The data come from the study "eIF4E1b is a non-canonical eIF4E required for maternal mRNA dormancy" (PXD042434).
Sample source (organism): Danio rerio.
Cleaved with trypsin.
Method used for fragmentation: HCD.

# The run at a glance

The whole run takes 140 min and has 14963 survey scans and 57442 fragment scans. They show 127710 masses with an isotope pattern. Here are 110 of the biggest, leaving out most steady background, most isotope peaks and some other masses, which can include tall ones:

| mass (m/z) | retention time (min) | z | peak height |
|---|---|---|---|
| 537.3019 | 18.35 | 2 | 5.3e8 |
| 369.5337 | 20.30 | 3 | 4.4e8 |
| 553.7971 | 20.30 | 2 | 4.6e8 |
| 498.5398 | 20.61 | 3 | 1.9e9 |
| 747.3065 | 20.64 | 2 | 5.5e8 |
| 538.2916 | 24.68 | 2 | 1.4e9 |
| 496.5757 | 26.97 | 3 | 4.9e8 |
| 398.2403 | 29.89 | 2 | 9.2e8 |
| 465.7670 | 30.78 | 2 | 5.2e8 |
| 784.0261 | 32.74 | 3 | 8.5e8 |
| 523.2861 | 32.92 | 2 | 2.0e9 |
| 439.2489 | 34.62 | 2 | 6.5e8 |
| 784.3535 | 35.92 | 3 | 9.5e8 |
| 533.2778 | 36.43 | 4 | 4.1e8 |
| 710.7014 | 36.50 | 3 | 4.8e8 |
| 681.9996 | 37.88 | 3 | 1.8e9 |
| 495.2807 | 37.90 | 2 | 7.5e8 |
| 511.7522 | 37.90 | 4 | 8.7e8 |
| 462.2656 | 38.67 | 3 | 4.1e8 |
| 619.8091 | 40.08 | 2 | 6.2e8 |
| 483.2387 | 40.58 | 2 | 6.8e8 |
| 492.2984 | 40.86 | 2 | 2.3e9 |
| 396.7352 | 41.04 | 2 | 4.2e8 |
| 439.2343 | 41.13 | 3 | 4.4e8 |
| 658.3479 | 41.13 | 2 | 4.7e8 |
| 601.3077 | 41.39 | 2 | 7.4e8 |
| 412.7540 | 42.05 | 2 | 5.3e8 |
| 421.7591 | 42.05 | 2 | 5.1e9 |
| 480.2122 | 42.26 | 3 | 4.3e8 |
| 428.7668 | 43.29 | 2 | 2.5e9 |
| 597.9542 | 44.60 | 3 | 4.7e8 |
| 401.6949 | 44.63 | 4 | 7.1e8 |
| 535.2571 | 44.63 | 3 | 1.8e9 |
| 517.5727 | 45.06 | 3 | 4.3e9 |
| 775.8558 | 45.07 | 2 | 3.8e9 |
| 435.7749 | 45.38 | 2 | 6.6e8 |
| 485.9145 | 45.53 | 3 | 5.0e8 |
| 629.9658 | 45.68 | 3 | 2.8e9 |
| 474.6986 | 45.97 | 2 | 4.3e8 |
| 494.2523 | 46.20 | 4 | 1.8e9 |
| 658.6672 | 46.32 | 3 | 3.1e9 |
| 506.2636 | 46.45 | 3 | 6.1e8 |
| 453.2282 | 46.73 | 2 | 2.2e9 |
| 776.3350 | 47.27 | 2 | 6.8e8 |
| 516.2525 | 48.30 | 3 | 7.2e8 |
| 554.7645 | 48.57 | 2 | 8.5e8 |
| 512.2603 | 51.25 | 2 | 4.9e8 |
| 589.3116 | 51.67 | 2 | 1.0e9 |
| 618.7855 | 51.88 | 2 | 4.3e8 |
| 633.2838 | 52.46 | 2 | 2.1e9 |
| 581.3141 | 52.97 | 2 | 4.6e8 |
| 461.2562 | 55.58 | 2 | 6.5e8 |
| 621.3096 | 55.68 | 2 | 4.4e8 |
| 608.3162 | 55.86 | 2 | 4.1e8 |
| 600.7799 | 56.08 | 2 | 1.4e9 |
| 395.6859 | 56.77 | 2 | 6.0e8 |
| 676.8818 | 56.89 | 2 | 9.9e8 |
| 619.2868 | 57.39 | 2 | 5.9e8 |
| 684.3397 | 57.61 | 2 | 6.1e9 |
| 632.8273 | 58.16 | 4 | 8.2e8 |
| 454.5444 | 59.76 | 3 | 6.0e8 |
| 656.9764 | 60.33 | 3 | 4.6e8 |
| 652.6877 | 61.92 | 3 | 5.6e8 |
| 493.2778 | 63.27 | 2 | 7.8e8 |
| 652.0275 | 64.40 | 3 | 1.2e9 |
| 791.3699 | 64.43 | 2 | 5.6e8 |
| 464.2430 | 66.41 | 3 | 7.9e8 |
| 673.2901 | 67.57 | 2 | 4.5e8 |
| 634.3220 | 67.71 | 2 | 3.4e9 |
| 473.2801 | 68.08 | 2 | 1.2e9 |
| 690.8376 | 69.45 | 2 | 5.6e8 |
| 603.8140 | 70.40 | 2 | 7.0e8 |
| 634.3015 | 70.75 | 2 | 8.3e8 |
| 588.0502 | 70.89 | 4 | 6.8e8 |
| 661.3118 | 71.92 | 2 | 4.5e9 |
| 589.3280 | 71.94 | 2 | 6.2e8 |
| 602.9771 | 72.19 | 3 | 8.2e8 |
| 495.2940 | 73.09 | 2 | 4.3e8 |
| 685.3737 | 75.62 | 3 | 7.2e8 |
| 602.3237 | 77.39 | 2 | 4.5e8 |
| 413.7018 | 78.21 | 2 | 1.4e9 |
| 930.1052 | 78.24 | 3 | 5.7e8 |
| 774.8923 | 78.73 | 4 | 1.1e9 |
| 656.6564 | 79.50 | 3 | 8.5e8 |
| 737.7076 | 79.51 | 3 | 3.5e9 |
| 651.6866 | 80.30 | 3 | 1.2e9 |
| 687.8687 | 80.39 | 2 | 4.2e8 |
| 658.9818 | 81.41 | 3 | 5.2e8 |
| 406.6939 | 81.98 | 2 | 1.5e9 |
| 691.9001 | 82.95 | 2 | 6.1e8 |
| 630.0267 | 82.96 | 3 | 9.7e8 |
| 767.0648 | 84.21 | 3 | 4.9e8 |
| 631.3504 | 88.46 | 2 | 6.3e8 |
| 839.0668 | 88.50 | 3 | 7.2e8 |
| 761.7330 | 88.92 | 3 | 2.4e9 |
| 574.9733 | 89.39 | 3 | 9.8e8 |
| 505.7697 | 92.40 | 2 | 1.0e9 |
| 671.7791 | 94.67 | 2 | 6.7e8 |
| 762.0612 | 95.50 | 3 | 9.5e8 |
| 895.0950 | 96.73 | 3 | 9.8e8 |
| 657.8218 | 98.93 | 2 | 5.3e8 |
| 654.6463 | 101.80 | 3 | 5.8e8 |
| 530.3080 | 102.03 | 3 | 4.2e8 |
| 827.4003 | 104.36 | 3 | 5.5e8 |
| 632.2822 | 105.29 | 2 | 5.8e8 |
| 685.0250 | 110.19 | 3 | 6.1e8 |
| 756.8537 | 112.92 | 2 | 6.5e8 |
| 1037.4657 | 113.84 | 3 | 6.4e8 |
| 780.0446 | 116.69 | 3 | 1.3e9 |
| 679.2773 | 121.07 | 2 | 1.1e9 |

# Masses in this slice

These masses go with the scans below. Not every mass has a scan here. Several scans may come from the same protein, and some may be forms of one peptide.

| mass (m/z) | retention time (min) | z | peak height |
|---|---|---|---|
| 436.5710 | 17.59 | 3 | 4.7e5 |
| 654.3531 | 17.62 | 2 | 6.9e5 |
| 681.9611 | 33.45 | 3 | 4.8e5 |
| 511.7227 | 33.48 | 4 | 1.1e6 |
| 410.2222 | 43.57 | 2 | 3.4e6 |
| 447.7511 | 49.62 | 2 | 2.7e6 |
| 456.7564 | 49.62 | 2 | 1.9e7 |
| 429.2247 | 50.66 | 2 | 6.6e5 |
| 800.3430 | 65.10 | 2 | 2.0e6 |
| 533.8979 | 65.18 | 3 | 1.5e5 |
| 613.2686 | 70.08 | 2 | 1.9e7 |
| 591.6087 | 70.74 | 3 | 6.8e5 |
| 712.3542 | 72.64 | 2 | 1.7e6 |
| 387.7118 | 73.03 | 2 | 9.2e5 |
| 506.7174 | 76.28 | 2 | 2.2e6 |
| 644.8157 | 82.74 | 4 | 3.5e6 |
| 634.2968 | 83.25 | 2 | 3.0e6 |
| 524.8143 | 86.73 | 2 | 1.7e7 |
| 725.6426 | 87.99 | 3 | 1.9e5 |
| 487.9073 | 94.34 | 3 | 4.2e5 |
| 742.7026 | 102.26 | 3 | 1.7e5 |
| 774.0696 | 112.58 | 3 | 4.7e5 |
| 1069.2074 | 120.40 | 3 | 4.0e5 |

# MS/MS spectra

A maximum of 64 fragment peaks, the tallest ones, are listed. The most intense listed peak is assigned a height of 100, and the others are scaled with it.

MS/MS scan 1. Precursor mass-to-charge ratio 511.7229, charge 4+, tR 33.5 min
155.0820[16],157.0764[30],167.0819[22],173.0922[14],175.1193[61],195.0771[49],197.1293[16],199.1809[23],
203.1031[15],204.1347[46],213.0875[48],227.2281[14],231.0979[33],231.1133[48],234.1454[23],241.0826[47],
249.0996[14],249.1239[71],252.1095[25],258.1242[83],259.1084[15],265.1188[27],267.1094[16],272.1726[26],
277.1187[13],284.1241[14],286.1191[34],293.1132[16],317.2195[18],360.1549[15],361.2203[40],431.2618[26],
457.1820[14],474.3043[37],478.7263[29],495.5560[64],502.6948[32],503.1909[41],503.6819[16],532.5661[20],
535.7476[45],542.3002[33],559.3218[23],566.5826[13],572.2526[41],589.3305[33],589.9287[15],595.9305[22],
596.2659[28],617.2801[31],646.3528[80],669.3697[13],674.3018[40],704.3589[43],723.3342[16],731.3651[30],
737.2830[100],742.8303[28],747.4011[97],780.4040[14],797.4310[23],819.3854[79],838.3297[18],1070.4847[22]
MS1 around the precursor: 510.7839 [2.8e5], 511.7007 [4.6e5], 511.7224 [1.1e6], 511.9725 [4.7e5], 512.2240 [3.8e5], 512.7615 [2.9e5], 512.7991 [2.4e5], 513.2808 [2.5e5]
Candidate sequences:
1. EEATEHNYGGHDDDLSVR - very strong, 99%
Protein: Ubiquitin carboxyl-terminal hydrolase 7 (usp7, A0A8M3B8A7)
Assigned peaks: 175.12 y1 +R, 361.22 y3 +SV, 474.30 y4 +L, 589.33 y5 +D, 704.36 y6 +D, 819.39 y7 +D, 478.73 y8^2 +H, 1070.48 y10 +GG, 535.75 y10^2, 617.28 y11^2 +Y, 674.30 y12^2 +N, 742.83 y13^2 +H, 495.56 y13^3, 572.25 y15^3 +TE, 595.93 y16^3 +A, 241.08 b2-18, 231.10 a2, 252.11 GGH internal, 596.27 y16^3 13C
Probable co-eluting peptide: EFTSQNLGK (2+, m/z 512.26): 204.13 y2, 277.12 b2, 317.22 y3, 431.26 y4, 559.32 y5, 646.35 y6, 747.40 y7

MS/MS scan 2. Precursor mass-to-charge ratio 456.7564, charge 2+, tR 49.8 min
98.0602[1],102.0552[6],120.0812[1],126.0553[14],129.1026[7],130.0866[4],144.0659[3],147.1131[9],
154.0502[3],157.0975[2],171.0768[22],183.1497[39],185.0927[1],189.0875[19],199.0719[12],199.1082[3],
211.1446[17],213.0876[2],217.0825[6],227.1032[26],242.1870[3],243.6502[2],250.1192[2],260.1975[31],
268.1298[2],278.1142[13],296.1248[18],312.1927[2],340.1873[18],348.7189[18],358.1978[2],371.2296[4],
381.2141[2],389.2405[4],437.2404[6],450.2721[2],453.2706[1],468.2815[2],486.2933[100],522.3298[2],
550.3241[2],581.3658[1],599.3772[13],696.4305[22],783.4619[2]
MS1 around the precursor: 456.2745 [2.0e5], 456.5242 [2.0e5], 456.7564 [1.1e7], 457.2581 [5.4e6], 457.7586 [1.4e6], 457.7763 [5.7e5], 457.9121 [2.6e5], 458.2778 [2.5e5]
Candidate sequences:
1. ESPLPEIK - very strong, 99%
Protein: Cytochrome c oxidase subunit 4 (cox4i1, Q6TNV0)
Assigned peaks: 147.11 y1 +K, 260.20 y2 +I, 389.24 y3 +E, 486.29 y4 +P, 243.65 y4^2, 599.38 y5 +L, 696.43 y6 +P, 348.72 y6^2, 783.46 y7 +S, 217.08 b2 +ES, 129.10 y1-18, 130.09 y1-17, 242.19 y2-18, 371.23 y3-18, 468.28 y4-18, 581.37 y5-18, 199.07 b2-18, 296.12 b3-18, 102.06 a1, 189.09 a2, 157.10 SP-28 internal, 183.15 PL-28 internal, 185.09 SP internal, 199.11 PE-28 internal, 211.14 PL internal, 227.10 PE internal, 340.19 LPE internal, 437.24 PLPE internal, 453.27 LPEI internal, 550.32 PLPEI internal

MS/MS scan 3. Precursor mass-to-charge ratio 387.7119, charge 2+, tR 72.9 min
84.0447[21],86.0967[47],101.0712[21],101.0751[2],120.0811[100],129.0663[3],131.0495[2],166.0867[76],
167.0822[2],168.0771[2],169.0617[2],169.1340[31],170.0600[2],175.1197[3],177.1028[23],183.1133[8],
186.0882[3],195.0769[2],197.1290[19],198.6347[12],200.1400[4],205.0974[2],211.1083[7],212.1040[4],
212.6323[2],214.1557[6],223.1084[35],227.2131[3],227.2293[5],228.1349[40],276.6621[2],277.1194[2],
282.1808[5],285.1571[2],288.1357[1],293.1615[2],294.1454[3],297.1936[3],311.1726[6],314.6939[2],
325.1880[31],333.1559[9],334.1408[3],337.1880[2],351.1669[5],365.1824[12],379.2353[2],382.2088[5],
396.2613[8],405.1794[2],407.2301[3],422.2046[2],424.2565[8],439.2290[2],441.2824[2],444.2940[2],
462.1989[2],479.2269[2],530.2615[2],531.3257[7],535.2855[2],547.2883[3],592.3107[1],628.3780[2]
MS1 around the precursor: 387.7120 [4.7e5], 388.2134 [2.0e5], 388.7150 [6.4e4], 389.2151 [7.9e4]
Candidate sequences:
1. INPVQGF - strong, 95%
Protein: Cytochrome c oxidase subunit 4 (cox4i1, Q6TNV0)
Assigned peaks: 166.09 y1 +F, 223.11 y2 +G, 351.17 y3 +Q, 547.29 y5 +PV, 228.13 b2 +IN, 325.19 b3 +P, 424.26 b4 +V, 205.10 y2-18, 333.16 y3-18, 334.14 y3-17, 530.26 y5-17, 211.11 b2-17, 407.23 b4-17, 535.29 b5-17, 592.31 b6-17, 200.14 a2, 297.19 a3, 396.26 a4, 169.13 PV-28 internal, 186.09 QG internal, 197.13 PV internal, 212.10 NP internal, 285.16 VQG internal, 311.17 NPV internal, 382.21 PVQG internal, 439.23 NPVQ internal, 84.04 imm. Q-17, 86.10 imm. L/I, 101.07 imm. Q, 120.08 imm. F

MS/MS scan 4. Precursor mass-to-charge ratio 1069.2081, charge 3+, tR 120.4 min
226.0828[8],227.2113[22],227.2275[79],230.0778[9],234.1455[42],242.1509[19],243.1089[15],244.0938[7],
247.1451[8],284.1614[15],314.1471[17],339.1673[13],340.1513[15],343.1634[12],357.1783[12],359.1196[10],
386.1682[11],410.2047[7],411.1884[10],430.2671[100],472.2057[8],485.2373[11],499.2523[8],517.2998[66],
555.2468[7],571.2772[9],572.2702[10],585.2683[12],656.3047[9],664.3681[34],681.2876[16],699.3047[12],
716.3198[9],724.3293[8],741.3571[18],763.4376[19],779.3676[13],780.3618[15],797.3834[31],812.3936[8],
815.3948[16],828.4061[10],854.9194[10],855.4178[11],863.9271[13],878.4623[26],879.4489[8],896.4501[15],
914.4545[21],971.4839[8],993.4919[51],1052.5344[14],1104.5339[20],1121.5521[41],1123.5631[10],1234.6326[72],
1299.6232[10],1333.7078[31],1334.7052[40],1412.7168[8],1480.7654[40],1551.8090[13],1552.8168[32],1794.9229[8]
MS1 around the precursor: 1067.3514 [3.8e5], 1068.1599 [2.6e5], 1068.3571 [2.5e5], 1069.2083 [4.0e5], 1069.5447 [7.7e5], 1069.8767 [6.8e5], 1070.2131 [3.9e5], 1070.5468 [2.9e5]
Candidate sequences:
1. QIDAGSGSVVGVNDLNQAFVLQDDVFSPVSK - very strong, 99%
Protein: Fish-egg lectin-like isoform X1 (si:ch211-251f6.7, A0AC58GIX1)
Assigned peaks: 234.15 y2 +SK, 430.27 y4 +PV, 517.30 y5 +S, 664.37 y6 +F, 763.44 y7 +V, 878.46 y8 +D, 993.49 y9 +D, 1121.55 y10 +Q, 1234.63 y11 +L, 1333.71 y12 +V, 1480.77 y13 +F, 1551.81 y14 +A, 242.15 b2 +QI, 357.18 b3 +D, 485.24 b5 +AG, 572.27 b6 +S, 716.32 b8 +GS, 815.39 b9 +V, 914.45 b10 +V, 971.48 b11 +G, 1299.62 b14 +VND, 1412.72 b15 +L, 1104.53 y10-17, 339.17 b3-18, 340.15 b3-17, 410.20 b4-18, 411.19 b4-17, 555.25 b6-17, 797.38 b9-18, 896.45 b10-18, 1052.53 b12-18, 230.08 ND internal, 243.11 NQ internal, 244.09 QD internal, 247.15 FV internal, 284.16 SPV internal, 314.15 NQA internal, 343.16 NDL internal, 359.12 QDD internal, 386.17 GVND internal, 472.21 LQDD internal, 1334.71 y12 13C

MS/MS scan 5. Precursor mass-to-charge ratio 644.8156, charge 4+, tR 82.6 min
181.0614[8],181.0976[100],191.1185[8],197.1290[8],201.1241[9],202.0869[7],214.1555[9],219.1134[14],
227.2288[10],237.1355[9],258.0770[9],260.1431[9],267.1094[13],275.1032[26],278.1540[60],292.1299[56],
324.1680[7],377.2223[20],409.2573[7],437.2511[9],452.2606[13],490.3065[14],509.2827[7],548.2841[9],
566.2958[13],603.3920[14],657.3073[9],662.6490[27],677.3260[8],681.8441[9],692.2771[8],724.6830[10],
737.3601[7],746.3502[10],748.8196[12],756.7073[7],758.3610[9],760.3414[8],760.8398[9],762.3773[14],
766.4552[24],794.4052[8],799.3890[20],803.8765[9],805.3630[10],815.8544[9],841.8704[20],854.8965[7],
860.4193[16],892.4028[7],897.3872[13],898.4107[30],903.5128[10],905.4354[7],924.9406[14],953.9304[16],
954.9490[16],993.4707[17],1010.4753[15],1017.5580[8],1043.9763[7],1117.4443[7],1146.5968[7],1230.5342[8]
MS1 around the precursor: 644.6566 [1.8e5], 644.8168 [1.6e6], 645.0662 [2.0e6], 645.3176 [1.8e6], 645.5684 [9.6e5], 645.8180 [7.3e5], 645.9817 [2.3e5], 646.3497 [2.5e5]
Candidate sequences:
1. YQLSVHELDESEENHYLLVMK - very strong, 99%
Protein: Sodium/potassium-transporting ATPase subunit alpha (atp1a3a, Q6P271)
Assigned peaks: 278.15 y2 +MK, 377.22 y3 +V, 490.31 y4 +L, 603.39 y5 +L, 766.46 y6 +Y, 903.51 y7 +H, 452.26 y7^2, 1017.56 y8 +N, 509.28 y8^2, 1146.60 y9 +E, 681.84 y11^2 +SE, 803.88 y13^2 +DE, 860.42 y14^2 +L, 924.94 y15^2 +E, 993.47 y16^2 +H, 662.65 y16^3, 724.68 y18^3 +SV, 762.38 y19^3 +L, 292.13 b2 +YQ, 1043.98 b17^2, 260.14 y2-18, 737.36 y12-18^2, 275.10 b2-17, 897.39 b15-17^2, 201.12 LS internal, 237.14 VH internal, 267.11 HE internal, 324.17 SVH internal, 437.25 LSVH internal

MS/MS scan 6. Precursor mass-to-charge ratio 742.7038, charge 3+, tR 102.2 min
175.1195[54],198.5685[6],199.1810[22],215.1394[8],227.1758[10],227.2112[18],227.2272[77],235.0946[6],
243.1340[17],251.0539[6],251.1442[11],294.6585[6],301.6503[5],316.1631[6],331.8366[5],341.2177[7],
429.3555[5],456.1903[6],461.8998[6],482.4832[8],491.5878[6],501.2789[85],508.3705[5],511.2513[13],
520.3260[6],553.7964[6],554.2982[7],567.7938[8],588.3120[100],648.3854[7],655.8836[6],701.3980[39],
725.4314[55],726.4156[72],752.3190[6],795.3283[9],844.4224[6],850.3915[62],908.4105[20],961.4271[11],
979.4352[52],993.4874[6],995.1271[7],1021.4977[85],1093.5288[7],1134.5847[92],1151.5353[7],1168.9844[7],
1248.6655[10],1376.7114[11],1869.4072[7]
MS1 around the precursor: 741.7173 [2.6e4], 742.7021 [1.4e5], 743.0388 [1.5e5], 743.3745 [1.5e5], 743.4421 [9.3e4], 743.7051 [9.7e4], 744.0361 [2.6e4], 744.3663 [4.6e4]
Candidate sequences:
1. IIGVHQEDELLEC[+45.9877]LSPAASR - strong, 90%
Protein: Ubiquitin carboxyl-terminal hydrolase 7 (usp7, A0A8M3B8A7)
Assigned peaks: 175.12 y1 +R, 501.28 y5, 251.14 y5^2, 588.31 y6 +S, 294.66 y6^2, 701.40 y7 +L, 850.39 y8 +C[+45.9877], 979.44 y9 +E, 227.18 b2 +II, 520.33 b5 +GVH, 648.39 b6 +Q, 1021.50 b9 +EDE, 511.25 b9^2, 1134.58 b10 +L, 567.79 b10^2, 1376.71 b12 +LE, 316.16 y3-17, 961.43 y9-18, 199.18 a2, 215.14 EL-28 internal, 243.13 EL internal

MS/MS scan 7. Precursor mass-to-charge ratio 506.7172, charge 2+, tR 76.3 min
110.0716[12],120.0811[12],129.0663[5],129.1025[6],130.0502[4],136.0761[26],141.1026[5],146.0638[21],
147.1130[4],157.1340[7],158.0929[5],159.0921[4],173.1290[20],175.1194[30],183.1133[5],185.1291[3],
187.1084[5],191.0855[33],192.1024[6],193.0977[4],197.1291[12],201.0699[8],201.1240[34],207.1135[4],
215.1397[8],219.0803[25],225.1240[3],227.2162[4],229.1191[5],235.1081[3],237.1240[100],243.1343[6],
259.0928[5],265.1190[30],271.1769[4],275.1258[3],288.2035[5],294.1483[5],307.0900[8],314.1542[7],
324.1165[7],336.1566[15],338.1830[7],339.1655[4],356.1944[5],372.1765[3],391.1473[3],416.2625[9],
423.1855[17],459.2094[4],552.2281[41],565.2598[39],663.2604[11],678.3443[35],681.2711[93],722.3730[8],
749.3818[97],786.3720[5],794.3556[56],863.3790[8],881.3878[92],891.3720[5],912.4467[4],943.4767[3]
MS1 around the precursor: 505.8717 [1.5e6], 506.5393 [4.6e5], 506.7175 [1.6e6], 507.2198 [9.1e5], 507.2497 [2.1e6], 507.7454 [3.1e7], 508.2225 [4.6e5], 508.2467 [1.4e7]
Candidate sequences:
1. MSIEEVC[+45.9877]R - strong, 90%
Protein: Sodium/potassium-transporting ATPase subunit alpha (atp1a3a, Q6P271)
Assigned peaks: 175.12 y1 +R, 324.12 y2 +C[+45.9877], 423.19 y3 +V, 552.23 y4 +E, 681.27 y5 +E, 794.36 y6 +I, 881.39 y7 +S, 219.08 b2 +MS, 158.09 y1-17, 307.09 y2-17, 663.26 y5-18, 863.38 y7-18, 201.07 b2-18, 314.15 b3-18, 191.09 a2, 173.13 SI-28 internal, 183.11 SI-18 internal, 201.12 SI internal, 215.14 IE-28 internal, 225.12 IE-18 internal, 229.12 EV internal, 243.13 IE internal, 259.09 EE internal, 372.18 IEE internal, 459.21 SIEE internal

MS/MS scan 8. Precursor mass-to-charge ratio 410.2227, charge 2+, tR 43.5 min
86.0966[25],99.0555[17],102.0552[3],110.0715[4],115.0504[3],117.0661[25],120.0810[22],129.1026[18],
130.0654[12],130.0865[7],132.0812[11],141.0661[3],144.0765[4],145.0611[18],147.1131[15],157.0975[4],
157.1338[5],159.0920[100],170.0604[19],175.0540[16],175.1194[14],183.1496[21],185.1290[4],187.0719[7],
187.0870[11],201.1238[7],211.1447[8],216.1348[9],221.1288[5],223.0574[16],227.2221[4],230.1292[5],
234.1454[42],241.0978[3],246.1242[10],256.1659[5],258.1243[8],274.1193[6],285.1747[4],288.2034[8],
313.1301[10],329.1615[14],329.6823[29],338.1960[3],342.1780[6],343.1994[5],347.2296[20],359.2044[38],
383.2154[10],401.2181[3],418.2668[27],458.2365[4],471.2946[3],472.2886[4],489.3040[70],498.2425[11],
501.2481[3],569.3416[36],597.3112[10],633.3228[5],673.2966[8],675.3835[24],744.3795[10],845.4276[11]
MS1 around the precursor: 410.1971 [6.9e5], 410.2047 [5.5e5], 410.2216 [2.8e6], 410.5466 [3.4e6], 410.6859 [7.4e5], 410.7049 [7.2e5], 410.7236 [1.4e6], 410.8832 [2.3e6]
Candidate sequences:
1. GSWAALSK - very strong, 99%
Protein: Cytochrome c oxidase subunit 4 (cox4i1, Q6TNV0)
Assigned peaks: 147.11 y1 +K, 234.15 y2 +S, 347.23 y3 +L, 418.27 y4 +A, 489.30 y5 +A, 675.38 y6 +W, 338.20 y6^2, 145.06 b2 +GS, 129.10 y1-18, 130.09 y1-17, 216.13 y2-18, 201.12 y4-17^2, 471.29 y5-18, 329.68 y6-17^2, 313.13 b3-18, 117.07 a2, 401.22 prec-18^2, 157.13 AL-28 internal, 185.13 AL internal, 230.13 WA-28 internal, 246.12 SW-28 internal, 256.17 AAL internal, 258.12 WA internal, 274.12 SW internal, 329.16 WAA internal, 343.20 AALS internal, 86.10 imm. L/I, 159.09 imm. W
Probable co-eluting peptide: VGEVTFVDAHR (3+, m/z 410.55): 157.10 b2, 175.12 y1, 383.22 y3, 498.24 y4, 597.31 y5, 633.32 b6, 744.38 y6, 845.43 y7

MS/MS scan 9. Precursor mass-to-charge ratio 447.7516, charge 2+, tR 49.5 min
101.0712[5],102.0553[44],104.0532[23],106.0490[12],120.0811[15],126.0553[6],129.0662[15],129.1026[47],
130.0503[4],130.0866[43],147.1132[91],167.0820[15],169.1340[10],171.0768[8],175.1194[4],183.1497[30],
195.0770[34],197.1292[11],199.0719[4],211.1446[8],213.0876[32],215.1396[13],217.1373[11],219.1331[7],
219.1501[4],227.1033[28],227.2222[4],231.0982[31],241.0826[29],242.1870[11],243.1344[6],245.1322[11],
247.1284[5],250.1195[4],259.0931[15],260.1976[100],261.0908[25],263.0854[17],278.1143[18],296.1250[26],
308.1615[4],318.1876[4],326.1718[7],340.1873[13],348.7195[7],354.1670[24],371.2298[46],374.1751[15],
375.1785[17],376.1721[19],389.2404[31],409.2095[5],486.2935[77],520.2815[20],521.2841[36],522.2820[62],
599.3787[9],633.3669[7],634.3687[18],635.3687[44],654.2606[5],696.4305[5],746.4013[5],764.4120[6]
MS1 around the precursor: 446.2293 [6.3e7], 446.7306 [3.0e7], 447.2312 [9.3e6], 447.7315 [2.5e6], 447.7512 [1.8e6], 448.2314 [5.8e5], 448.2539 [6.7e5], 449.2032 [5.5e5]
Against scan 2, this peptide measures about 18.01 Da lighter. The peaks in common include that scan's y1, y2, y3, y4, y5, y6 and y6^2. Shifted by that mass: scan 2's b2 to 199.07.
Candidate sequences:
1. ES[-18.0106]PLPEIK - weak, 55%
2. E[-18.0106]SPLPEIK - very weak, 35%
The site of the modification is ambiguous.
Protein: Cytochrome c oxidase subunit 4 (cox4i1, Q6TNV0)
Assigned peaks for the first candidate: 147.11 y1 +K, 260.20 y2 +I, 389.24 y3 +E, 486.29 y4 +P, 599.38 y5 +L, 696.43 y6 +P, 348.72 y6^2, 199.07 b2 +ES[-18.0106], 296.13 b3 +P, 409.21 b4 +L, 129.10 y1-18, 130.09 y1-17, 242.19 y2-18, 371.23 y3-18, 278.11 b3-18, 102.06 a1, 171.08 a2, 340.19 LPE internal

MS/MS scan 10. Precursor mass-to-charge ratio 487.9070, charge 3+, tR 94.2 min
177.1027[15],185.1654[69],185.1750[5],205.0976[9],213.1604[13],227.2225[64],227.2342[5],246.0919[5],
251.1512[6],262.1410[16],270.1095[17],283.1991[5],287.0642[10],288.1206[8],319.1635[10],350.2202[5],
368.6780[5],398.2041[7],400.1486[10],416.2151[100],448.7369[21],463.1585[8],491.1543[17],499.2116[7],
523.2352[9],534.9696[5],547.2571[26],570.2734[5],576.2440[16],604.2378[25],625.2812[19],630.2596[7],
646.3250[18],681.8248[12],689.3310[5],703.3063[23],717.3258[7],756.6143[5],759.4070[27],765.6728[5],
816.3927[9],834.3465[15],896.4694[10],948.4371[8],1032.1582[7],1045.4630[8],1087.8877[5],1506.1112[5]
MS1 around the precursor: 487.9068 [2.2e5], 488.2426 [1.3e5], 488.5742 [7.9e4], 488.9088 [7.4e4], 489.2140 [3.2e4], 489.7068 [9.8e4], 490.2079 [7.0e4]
Candidate sequences:
1. VLGFC[+45.9877]HLVMPGDK - strong, 90%
Protein: Sodium/potassium-transporting ATPase subunit alpha (atp1a3a, Q6P271)
Assigned peaks: 262.14 y2 +DK, 319.16 y3 +G, 416.22 y4 +P, 547.26 y5 +M, 646.33 y6 +V, 759.41 y7 +L, 896.47 y8 +H, 448.74 y8^2, 1045.46 y9 +C[+45.9877], 523.24 y9^2, 625.28 y11^2 +GF, 681.82 y12^2 +L, 213.16 b2 +VL, 703.31 b6, 816.39 b7 +L, 398.20 y4-18, 185.17 a2, 177.10 GF-28 internal, 205.10 GF internal, 251.15 HL internal, 270.11 PGD internal, 287.06 C[+45.9877]H internal, 350.22 HLV internal, 400.15 C[+45.9877]HL internal, 491.15 GFC[+45.9877]H internal

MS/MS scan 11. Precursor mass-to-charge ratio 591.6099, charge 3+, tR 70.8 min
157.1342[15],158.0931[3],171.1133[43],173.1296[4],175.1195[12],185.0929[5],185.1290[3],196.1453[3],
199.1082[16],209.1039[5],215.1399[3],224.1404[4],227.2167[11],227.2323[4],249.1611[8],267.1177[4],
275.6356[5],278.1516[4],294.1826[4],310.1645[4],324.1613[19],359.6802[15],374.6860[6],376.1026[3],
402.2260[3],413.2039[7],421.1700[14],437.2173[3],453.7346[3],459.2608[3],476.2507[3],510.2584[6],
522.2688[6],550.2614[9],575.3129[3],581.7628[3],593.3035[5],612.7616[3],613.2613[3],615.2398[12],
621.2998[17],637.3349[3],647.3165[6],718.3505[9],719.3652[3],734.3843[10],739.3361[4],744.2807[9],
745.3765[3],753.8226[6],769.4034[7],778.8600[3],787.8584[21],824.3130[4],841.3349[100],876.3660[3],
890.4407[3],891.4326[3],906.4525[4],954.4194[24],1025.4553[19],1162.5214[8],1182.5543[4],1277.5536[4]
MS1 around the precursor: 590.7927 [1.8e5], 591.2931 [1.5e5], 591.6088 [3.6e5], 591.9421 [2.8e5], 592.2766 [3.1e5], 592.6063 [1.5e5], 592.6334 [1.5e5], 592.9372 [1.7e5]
Candidate sequences:
1. TPPSLDHALPEC[+45.9877]YQR - strong, 90%
Protein: Zinc transporter 7 (slc30a7, A5PMX1)
Assigned peaks: 175.12 y1 +R, 615.24 y4 +C[+45.9877]YQ, 744.28 y5 +E, 841.33 y6 +P, 421.17 y6^2, 954.42 y7 +L, 1025.46 y8 +A, 1162.52 y9 +H, 581.76 y9^2, 1277.55 y10 +D, 739.34 y12^2 +SL, 787.86 y13^2 +P, 199.11 b2 +TP, 374.69 b7^2, 158.09 y1-17, 824.31 y6-17, 778.86 y13-18^2, 278.15 b3-18, 171.11 a2, 157.13 AL-28 internal, 185.09 PS internal, 185.13 AL internal, 209.10 HA internal, 376.10 PEC[+45.9877] internal, 413.20 PSLD internal, 437.22 LDHA internal, 510.26 PPSLD internal, 550.26 PSLDH internal, 621.30 PSLDHA internal, 647.32 PPSLDH internal

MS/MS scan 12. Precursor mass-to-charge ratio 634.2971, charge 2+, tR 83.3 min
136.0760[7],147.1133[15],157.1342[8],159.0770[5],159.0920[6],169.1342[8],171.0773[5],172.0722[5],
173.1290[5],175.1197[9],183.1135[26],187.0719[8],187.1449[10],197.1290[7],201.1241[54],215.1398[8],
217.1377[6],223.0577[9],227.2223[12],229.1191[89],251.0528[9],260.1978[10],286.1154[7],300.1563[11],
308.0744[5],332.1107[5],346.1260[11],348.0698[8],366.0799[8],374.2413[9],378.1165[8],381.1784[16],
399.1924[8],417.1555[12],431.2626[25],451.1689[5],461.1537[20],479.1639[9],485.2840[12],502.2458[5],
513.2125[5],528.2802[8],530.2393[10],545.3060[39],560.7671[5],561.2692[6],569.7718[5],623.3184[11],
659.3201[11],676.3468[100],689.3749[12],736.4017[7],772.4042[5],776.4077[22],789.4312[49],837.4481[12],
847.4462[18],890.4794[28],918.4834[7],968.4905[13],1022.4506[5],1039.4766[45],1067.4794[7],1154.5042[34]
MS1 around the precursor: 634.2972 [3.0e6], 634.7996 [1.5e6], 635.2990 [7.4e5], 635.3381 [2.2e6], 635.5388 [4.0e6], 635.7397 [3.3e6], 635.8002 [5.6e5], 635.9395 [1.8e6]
Candidate sequences:
1. LDC[+45.9877]TIMNGNLK - strong, 90%
Protein: Fish-egg lectin-like isoform X1 (si:ch211-251f6.7, A0AC58GIX1)
Assigned peaks: 147.11 y1 +K, 260.20 y2 +L, 374.24 y3 +N, 431.26 y4 +G, 545.31 y5 +N, 676.35 y6 +M, 789.43 y7 +I, 890.48 y8 +T, 1039.48 y9 +C[+45.9877], 1154.50 y10 +D, 229.12 b2 +LD, 378.12 b3 +C[+45.9877], 479.16 b4 +T, 528.28 y5-17, 659.32 y6-17, 772.40 y7-17, 1022.45 y9-17, 461.15 b4-18, 201.12 a2, 451.17 a4, 172.07 NG internal, 187.14 TI-28 internal, 197.13 TI-18 internal, 215.14 TI internal, 223.06 C[+45.9877]T-28 internal, 251.05 C[+45.9877]T internal, 286.12 NGN internal, 348.07 DC[+45.9877]T-18 internal, 366.08 DC[+45.9877]T internal, 417.16 MNGN internal

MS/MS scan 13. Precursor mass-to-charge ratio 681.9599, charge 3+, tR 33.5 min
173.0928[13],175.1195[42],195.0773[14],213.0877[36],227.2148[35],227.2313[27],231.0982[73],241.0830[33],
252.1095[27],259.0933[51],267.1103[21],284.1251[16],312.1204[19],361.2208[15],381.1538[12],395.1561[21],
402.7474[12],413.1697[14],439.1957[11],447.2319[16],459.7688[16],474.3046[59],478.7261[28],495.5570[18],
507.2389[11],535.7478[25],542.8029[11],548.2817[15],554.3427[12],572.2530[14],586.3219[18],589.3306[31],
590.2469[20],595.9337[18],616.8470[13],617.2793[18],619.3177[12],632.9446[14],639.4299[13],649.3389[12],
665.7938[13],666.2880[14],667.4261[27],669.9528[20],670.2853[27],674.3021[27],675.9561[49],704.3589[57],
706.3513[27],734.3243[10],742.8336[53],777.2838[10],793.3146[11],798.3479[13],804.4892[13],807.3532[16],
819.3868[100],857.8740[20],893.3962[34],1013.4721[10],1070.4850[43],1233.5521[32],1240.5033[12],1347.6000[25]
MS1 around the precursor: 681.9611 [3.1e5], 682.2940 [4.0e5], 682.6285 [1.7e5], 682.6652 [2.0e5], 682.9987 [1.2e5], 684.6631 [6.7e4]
The same neutral mass as scan 1, at another charge and at about the same time. Recurring here: scan 1's y8^2, y10, y10^2, y11^2, y12^2, y13^2, y15^3 and y16^3.
Candidate sequences:
1. EEATEHNYGGHDDDLSVR - very strong, 99%
Protein: Ubiquitin carboxyl-terminal hydrolase 7 (usp7, A0A8M3B8A7)
Assigned peaks: 175.12 y1 +R, 361.22 y3 +SV, 474.30 y4 +L, 589.33 y5 +D, 704.36 y6 +D, 819.39 y7 +D, 478.73 y8^2 +H, 1013.47 y9 +G, 507.24 y9^2, 1070.49 y10 +G, 535.75 y10^2, 1233.55 y11 +Y, 617.28 y11^2, 1347.60 y12 +N, 674.30 y12^2, 742.83 y13^2 +H, 807.35 y14^2 +E, 857.87 y15^2 +T, 572.25 y15^3, 893.40 y16^2 +A, 595.93 y16^3, 259.09 b2 +EE, 665.79 y12-17^2, 734.32 y13-17^2, 798.35 y14-18^2, 241.08 b2-18, 312.12 b3-18, 413.17 b4-18, 793.31 b7-18, 777.28 b14-17^2, 231.10 a2, 675.96 prec-18^3, 173.09 AT internal, 252.11 HN internal, 267.11 EH internal, 381.15 EHN internal, 439.20 ATEH internal

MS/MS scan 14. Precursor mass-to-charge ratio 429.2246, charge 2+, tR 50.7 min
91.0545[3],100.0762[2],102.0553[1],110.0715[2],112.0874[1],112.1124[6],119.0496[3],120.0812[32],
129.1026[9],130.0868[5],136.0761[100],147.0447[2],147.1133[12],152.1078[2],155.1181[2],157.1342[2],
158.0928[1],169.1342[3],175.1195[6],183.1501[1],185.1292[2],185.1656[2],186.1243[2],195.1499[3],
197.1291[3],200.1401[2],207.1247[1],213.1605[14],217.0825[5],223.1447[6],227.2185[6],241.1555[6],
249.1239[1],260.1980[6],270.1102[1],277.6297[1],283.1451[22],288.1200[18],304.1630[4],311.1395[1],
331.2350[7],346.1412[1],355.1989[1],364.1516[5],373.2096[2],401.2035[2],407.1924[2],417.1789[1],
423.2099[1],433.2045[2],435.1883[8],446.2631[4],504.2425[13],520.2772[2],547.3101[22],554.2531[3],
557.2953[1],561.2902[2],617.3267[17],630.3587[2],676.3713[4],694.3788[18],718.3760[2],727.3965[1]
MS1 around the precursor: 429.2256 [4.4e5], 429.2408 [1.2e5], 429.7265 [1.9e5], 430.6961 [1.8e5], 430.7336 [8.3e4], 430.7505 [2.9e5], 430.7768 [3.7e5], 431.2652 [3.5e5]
Candidate sequences:
1. YFTDAIK - strong, 95%
Protein: Uncharacterized protein isoform X1 (si:dkey-33c12.4, A0AC58H152)
Assigned peaks: 147.11 y1 +K, 260.20 y2 +I, 331.24 y3 +A, 446.26 y4 +D, 547.31 y5 +T, 694.38 y6 +F, 311.14 b2 +YF, 129.10 y1-18, 130.09 y1-17, 676.37 y6-18, 283.15 a2, 157.13 AI-28 internal, 185.13 AI internal, 217.08 TD internal, 249.12 FT internal, 270.11 TDA-18 internal, 288.12 TDA internal, 346.14 FTD-18 internal, 364.15 FTD internal, 401.20 TDAI internal, 435.19 FTDA internal, 120.08 imm. F, 136.08 imm. Y

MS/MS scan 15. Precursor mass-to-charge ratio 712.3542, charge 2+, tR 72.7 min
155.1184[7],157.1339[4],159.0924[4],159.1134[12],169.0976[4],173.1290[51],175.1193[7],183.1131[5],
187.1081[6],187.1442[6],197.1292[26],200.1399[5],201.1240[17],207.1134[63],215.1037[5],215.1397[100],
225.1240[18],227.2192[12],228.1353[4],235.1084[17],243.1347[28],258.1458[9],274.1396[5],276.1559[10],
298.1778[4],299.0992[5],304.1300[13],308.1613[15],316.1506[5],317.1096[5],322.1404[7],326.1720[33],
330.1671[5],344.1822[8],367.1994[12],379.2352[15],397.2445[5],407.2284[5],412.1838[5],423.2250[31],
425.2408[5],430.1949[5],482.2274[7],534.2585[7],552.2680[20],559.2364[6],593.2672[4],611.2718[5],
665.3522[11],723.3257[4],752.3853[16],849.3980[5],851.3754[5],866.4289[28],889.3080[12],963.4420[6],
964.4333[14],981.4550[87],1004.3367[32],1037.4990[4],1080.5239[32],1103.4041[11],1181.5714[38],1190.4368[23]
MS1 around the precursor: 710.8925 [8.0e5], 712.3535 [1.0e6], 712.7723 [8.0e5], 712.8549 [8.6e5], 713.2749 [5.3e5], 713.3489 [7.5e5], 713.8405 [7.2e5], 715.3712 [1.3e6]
Candidate sequences:
1. ELTVDNSLEFEK - very strong, 99%
Protein: Probable ribosome biogenesis protein RLP24 (rsl24d1, Q7ZTZ2)
Assigned peaks: 276.16 y2 +EK, 423.23 y3 +F, 552.27 y4 +E, 665.35 y5 +L, 752.39 y6 +S, 866.43 y7 +N, 981.46 y8 +D, 1080.52 y9 +V, 1181.57 y10 +T, 243.13 b2 +EL, 344.18 b3 +T, 258.15 y2-18, 534.26 y4-18, 849.40 y7-17, 963.44 y8-18, 964.43 y8-17, 482.23 y8-18^2, 225.12 b2-18, 326.17 b3-18, 425.24 b4-18, 215.14 a2, 173.13 TV-28 internal, 183.11 TV-18 internal, 187.11 VD-28 internal, 201.12 TV internal, 215.10 VD internal, 299.10 DNS-18 internal, 316.15 TVD internal, 317.11 DNS internal, 330.17 SLE internal, 430.19 TVDN internal

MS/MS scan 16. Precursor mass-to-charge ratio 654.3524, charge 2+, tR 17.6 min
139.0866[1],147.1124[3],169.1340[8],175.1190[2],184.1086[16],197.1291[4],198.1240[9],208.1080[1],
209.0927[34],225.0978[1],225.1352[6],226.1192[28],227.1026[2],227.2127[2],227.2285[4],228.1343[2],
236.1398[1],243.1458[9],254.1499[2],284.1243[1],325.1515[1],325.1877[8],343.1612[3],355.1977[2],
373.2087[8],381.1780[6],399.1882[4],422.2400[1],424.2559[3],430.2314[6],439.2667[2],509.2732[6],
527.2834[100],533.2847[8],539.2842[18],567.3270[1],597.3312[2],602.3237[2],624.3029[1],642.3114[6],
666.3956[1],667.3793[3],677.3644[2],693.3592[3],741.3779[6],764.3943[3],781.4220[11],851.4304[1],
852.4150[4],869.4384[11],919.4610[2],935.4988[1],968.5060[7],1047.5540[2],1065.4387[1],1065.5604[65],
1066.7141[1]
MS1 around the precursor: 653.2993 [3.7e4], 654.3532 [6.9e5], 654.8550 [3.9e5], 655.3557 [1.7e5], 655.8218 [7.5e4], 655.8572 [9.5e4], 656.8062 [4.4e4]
Candidate sequences:
1. NKPVQVDPGPEK - very strong, 99%
Protein: Uncharacterized protein isoform X1 (si:dkey-33c12.4, A0AC58H152)
Assigned peaks: 147.11 y1 +K, 373.21 y3 +PE, 430.23 y4 +G, 527.28 y5 +P, 642.31 y6 +D, 741.38 y7 +V, 869.44 y8 +Q, 968.51 y9 +V, 1065.56 y10 +P, 533.28 y10^2, 597.33 y11^2 +K, 243.15 b2 +NK, 439.27 b4 +PV, 567.33 b5 +Q, 666.40 b6 +V, 781.42 b7 +D, 935.50 b9 +PG, 355.20 y3-18, 509.27 y5-18, 624.30 y6-18, 851.43 y8-18, 852.42 y8-17, 1047.55 y10-18, 225.14 b2-18, 226.12 b2-17, 422.24 b4-17, 325.19 b6-17^2, 764.39 b7-17, 169.13 PV-28 internal, 197.13 PV internal, 209.09 PE-18 internal, 227.10 PE internal, 228.13 VQ internal, 284.12 GPE internal, 343.16 QVD internal, 381.18 PGPE internal, 424.26 PVQV internal, 539.28 PVQVD internal

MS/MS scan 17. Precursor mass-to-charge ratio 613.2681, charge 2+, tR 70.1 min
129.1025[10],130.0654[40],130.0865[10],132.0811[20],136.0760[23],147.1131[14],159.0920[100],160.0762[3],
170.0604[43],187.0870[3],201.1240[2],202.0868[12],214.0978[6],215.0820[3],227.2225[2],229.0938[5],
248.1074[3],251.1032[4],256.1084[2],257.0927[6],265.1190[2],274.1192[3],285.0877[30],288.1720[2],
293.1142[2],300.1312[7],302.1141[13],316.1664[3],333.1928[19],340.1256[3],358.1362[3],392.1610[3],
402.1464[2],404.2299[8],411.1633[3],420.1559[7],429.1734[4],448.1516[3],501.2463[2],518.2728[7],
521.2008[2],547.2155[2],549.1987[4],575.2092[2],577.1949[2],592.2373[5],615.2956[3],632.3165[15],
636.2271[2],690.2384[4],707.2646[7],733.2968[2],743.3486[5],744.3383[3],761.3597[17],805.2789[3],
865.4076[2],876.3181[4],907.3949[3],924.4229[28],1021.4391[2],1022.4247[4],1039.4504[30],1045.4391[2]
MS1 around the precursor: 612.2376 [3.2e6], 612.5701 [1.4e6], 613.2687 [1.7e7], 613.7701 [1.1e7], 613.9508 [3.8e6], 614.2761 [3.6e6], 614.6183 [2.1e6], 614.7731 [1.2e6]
Candidate sequences:
1. WDYENNAWK - very strong, 99%
Protein: Cytochrome c oxidase subunit 4 (cox4i1, Q6TNV0)
Assigned peaks: 147.11 y1 +K, 333.19 y2 +W, 404.23 y3 +A, 518.27 y4 +N, 632.32 y5 +N, 761.36 y6 +E, 924.42 y7 +Y, 1039.45 y8 +D, 302.11 b2 +WD, 129.10 y1-18, 130.09 y1-17, 316.17 y2-17, 501.25 y4-17, 615.30 y5-17, 743.35 y6-18, 744.34 y6-17, 907.39 y7-17, 1021.44 y8-18, 1022.42 y8-17, 805.28 b6-17, 876.32 b7-17, 274.12 a2, 229.09 NN internal, 265.12 YE-28 internal, 293.11 YE internal, 300.13 NNA internal, 340.13 ENN-18 internal, 358.14 ENN internal, 429.17 ENNA internal, 521.20 YENN internal, 136.08 imm. Y, 159.09 imm. W

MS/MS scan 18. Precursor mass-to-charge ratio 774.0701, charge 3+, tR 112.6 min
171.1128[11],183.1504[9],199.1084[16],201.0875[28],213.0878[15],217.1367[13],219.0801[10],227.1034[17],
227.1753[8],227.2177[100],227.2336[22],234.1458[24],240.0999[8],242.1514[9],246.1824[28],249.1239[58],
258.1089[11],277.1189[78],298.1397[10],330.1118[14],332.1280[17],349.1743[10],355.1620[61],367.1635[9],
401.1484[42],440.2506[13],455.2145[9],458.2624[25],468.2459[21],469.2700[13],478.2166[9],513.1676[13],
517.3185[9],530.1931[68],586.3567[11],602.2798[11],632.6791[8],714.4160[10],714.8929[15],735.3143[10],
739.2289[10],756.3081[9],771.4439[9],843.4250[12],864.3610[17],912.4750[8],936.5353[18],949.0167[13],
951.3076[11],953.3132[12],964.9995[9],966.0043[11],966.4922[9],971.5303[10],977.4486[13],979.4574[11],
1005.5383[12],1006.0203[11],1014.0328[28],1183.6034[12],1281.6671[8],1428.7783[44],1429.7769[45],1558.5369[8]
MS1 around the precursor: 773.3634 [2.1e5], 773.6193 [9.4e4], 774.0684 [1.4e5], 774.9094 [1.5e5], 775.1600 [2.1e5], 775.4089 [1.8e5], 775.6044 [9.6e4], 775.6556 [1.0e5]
Candidate sequences:
1. FEFPEQLPLDEFLQKPDVK with an M+1 precursor - strong, 90%
Protein: Ubiquitin carboxyl-terminal hydrolase 7 (usp7, A0A8M3B8A7)
Assigned peaks: 246.18 y2 +VK, 458.26 y4 +PD, 586.36 y5 +K, 714.42 y6 +Q, 1428.78 y12, 714.89 y12^2, 632.68 y16^3, 277.12 b2 +FE, 440.25 y4-18, 249.12 a2, 355.16 PEQ internal, 455.21 PLDE internal, 468.25 PEQL internal, 517.32 FLQK internal, 602.28 PLDEF internal, 1429.78 y12 13C

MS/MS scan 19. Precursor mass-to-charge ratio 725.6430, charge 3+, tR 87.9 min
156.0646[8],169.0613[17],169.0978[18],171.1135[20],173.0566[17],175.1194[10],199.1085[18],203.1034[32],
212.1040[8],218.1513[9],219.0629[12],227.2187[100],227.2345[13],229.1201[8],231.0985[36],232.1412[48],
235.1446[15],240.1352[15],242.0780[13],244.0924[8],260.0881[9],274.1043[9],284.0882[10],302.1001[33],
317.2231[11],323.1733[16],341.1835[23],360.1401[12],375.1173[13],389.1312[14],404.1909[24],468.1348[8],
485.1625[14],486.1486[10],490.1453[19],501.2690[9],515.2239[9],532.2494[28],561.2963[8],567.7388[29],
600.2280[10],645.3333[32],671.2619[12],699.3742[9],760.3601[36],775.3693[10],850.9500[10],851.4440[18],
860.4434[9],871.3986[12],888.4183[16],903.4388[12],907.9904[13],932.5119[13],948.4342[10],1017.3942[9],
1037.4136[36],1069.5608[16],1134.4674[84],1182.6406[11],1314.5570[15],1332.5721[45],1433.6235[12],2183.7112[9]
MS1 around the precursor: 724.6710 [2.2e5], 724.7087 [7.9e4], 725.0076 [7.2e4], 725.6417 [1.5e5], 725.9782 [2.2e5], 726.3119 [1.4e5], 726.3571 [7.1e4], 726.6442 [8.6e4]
Candidate sequences:
1. [+42.0106]-SGDSNPAATPTPC[+45.9877]QDIQGDGR - strong, 90%
Protein: Platelet-activating factor acetylhydrolase IB subunit alpha1 (pafah1b3, Q7ZTU4)
Assigned peaks: 175.12 y1 +R, 232.14 y2 +G, 404.19 y4 +GD, 532.25 y5 +Q, 645.33 y6 +I, 323.17 y6^2, 760.36 y7 +D, 888.42 y8 +Q, 1037.41 y9 +C[+45.9877], 1134.47 y10 +P, 567.74 y10^2, 1332.57 y12 +PT, 1433.62 y13 +T, 302.10 b3 +[+42.0106]-SGD, 389.13 b4 +S, 600.23 b6 +NP, 671.26 b7 +A, 515.22 y5-17, 871.40 y8-17, 1314.56 y12-18, 169.06 b2-18, 284.09 b3-18, 485.16 b5-18, 486.15 b5-17, 274.10 a3, 169.10 PA internal, 171.11 TP-28 internal, 173.06 GD internal, 199.11 TP internal, 212.10 NP internal, 229.12 DI internal, 240.14 PAA internal, 242.08 GDS-18 internal, 244.09 QD internal, 260.09 GDS internal, 341.18 PAAT internal, 375.12 PC[+45.9877]Q internal, 490.15 PC[+45.9877]QD internal

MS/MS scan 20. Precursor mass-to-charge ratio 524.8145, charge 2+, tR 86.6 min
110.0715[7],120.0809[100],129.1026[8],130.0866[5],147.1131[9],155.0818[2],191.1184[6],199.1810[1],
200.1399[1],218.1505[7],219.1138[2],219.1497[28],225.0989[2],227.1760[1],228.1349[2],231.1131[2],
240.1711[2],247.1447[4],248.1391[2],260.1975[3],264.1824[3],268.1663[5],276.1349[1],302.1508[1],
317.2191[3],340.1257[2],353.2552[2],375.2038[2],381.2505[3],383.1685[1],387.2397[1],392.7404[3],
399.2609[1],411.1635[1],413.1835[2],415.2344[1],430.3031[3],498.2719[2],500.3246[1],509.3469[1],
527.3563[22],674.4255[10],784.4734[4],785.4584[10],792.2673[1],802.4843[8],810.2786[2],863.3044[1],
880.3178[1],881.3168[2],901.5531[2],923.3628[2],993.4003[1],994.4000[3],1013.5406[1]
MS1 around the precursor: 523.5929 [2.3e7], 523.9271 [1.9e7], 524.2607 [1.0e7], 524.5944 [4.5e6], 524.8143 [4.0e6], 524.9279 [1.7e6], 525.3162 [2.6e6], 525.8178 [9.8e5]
Candidate sequences:
1. FVQFPGLLK - very strong, 99%
Protein: Fish-egg lectin-like isoform X1 (si:ch211-251f6.7, A0AC58GIX1)
Assigned peaks: 147.11 y1 +K, 260.20 y2 +L, 430.30 y4 +GL, 527.36 y5 +P, 264.18 y5^2, 674.43 y6 +F, 802.48 y7 +Q, 901.55 y8 +V, 247.14 b2 +FV, 375.20 b3 +Q, 129.10 y1-18, 130.09 y1-17, 785.46 y7-17, 219.15 a2, 155.08 PG internal, 199.18 LL-28 internal, 200.14 VQ-28 internal, 227.18 LL internal, 228.13 VQ internal, 248.14 QF-28 internal, 268.17 PGL internal, 276.13 QF internal, 302.15 FPG internal, 381.25 PGLL internal, 415.23 FPGL internal, 120.08 imm. F

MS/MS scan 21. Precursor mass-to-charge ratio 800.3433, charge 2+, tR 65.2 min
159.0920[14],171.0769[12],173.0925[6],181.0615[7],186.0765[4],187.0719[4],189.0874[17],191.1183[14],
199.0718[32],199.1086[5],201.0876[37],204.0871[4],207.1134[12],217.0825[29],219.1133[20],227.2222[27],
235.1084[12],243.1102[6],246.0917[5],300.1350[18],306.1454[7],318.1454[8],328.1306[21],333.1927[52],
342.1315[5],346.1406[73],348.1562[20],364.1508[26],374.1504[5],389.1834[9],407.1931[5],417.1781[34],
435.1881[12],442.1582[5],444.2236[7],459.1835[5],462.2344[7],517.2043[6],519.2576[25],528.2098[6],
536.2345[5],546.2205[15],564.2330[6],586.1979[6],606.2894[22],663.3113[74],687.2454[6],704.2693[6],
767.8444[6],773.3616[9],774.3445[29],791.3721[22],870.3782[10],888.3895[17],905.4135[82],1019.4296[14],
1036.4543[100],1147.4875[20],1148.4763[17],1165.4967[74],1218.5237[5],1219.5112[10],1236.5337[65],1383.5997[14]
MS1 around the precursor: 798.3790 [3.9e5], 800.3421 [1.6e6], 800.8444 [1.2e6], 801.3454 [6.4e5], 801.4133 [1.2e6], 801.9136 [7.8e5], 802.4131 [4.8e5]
Candidate sequences:
1. ESFAEMNQGSGEWK - very strong, 99%
Protein: Cytochrome c oxidase subunit 4 (cox4i1, Q6TNV0)
Assigned peaks: 333.19 y2 +WK, 462.23 y3 +E, 519.26 y4 +G, 606.29 y5 +S, 663.31 y6 +G, 791.37 y7 +Q, 905.41 y8 +N, 1036.45 y9 +M, 1165.50 y10 +E, 1236.53 y11 +A, 1383.60 y12 +F, 217.08 b2 +ES, 364.15 b3 +F, 435.19 b4 +A, 564.23 b5 +E, 444.22 y3-18, 773.36 y7-18, 774.34 y7-17, 888.39 y8-17, 1019.43 y9-17, 1147.49 y10-18, 1148.48 y10-17, 1218.52 y11-18, 1219.51 y11-17, 199.07 b2-18, 346.14 b3-18, 417.18 b4-18, 546.22 b5-18, 189.09 a2, 407.19 a4, 536.23 a5, 173.09 AE-28 internal, 187.07 GE internal, 191.12 FA-28 internal, 201.09 AE internal, 207.11 SF-28 internal, 219.11 FA internal, 235.11 SF internal, 243.11 NQ internal, 246.09 MN internal, 306.15 SFA internal, 348.16 FAE internal, 374.15 MNQ internal, 159.09 imm. W

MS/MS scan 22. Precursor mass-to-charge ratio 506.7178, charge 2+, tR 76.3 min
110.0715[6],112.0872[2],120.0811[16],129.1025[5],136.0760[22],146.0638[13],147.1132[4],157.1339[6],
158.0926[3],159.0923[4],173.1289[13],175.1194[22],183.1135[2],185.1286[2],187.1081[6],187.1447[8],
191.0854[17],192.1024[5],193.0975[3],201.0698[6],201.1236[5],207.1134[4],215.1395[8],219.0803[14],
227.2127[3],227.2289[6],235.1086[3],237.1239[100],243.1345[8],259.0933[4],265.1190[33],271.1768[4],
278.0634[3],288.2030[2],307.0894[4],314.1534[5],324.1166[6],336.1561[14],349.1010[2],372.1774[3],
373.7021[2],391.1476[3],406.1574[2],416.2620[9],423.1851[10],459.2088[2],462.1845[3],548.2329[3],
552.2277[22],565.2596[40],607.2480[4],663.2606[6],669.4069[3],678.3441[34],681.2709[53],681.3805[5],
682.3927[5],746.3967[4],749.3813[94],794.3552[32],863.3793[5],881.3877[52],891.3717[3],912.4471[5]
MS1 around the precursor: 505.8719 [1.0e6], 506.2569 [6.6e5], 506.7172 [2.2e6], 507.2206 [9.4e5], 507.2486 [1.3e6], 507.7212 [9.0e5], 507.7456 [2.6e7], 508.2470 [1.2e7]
The same precursor as scan 7 and at about the same time. The peaks in common include scan 7's b2, y1, y2, y3, y4, y5, y6 and y7.
Candidate sequences:
1. MSIEEVC[+45.9877]R - strong, 90%
Protein: Sodium/potassium-transporting ATPase subunit alpha (atp1a3a, Q6P271)
Assigned peaks: 175.12 y1 +R, 324.12 y2 +C[+45.9877], 423.19 y3 +V, 552.23 y4 +E, 681.27 y5 +E, 794.36 y6 +I, 881.39 y7 +S, 219.08 b2 +MS, 158.09 y1-17, 307.09 y2-17, 406.16 y3-17, 663.26 y5-18, 863.38 y7-18, 201.07 b2-18, 314.15 b3-18, 191.09 a2, 372.18 IEE internal, 459.21 SIEE internal, 112.09 imm. R-17

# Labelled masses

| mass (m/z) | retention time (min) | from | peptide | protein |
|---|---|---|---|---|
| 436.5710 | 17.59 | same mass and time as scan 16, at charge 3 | NKPVQVDPGPEK | si:dkey-33c12.4 |
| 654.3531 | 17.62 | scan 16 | NKPVQVDPGPEK | si:dkey-33c12.4 |
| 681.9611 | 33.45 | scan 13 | EEATEHNYGGHDDDLSVR | usp7 |
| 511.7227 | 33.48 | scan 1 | EEATEHNYGGHDDDLSVR | usp7 |
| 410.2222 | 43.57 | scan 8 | GSWAALSK | cox4i1 |
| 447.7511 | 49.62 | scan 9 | ES[-18.0106]PLPEIK (site uncertain) | cox4i1 |
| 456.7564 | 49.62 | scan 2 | ESPLPEIK | cox4i1 |
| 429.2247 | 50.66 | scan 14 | YFTDAIK | si:dkey-33c12.4 |
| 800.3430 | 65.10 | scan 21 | ESFAEMNQGSGEWK | cox4i1 |
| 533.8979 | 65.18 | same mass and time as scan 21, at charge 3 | ESFAEMNQGSGEWK | cox4i1 |
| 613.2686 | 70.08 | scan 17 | WDYENNAWK | cox4i1 |
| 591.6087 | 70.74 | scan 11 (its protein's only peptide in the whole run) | TPPSLDHALPEC[+45.9877]YQR | slc30a7 (rests on one peptide) |
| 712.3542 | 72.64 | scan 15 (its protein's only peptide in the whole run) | ELTVDNSLEFEK | rsl24d1 (rests on one peptide) |
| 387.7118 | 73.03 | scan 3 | INPVQGF | cox4i1 |
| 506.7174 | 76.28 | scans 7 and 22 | MSIEEVC[+45.9877]R | atp1a3a |
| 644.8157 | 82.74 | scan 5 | YQLSVHELDESEENHYLLVMK | atp1a3a |
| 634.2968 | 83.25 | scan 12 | LDC[+45.9877]TIMNGNLK | si:ch211-251f6.7 |
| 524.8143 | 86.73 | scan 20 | FVQFPGLLK | si:ch211-251f6.7 |
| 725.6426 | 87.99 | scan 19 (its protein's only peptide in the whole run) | [+42.0106]-SGDSNPAATPTPC[+45.9877]QDIQGDGR | pafah1b3 (rests on one peptide) |
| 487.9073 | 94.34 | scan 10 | VLGFC[+45.9877]HLVMPGDK | atp1a3a |
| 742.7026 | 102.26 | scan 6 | IIGVHQEDELLEC[+45.9877]LSPAASR | usp7 |
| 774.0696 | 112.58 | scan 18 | FEFPEQLPLDEFLQKPDVK with an M+1 precursor | usp7 |
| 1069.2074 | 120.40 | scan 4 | QIDAGSGSVVGVNDLNQAFVLQDDVFSPVSK | si:ch211-251f6.7 |

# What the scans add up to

- Scans 1, 6, 13 and 18: 3 peptides of Ubiquitin carboxyl-terminal hydrolase 7 (usp7, A0A8M3B8A7). These scans cover residues 446-464, 519-536 and 977-996 of its 1130 residues.
- Scans 2, 3, 8, 9, 17 and 21: 5 peptides of Cytochrome c oxidase subunit 4 (cox4i1, Q6TNV0). These scans cover residues 43-50, 68-75, 88-101, 150-156 and 160-168 of its 169 residues.
- Scans 4, 12 and 20: 3 peptides of Fish-egg lectin-like isoform X1 (si:ch211-251f6.7, A0AC58GIX1). These scans cover residues 26-67 and 96-104 of its 261 residues.
- Scans 5, 7, 10 and 22: 3 peptides of Sodium/potassium-transporting ATPase subunit alpha (atp1a3a, Q6P271). These scans cover residues 46-53, 488-508 and 552-564 of its 1023 residues.
- Scans 14 and 16: 2 peptides of Uncharacterized protein isoform X1 (si:dkey-33c12.4, A0AC58H152). These scans cover residues 175-186 and 337-343 of its 648 residues.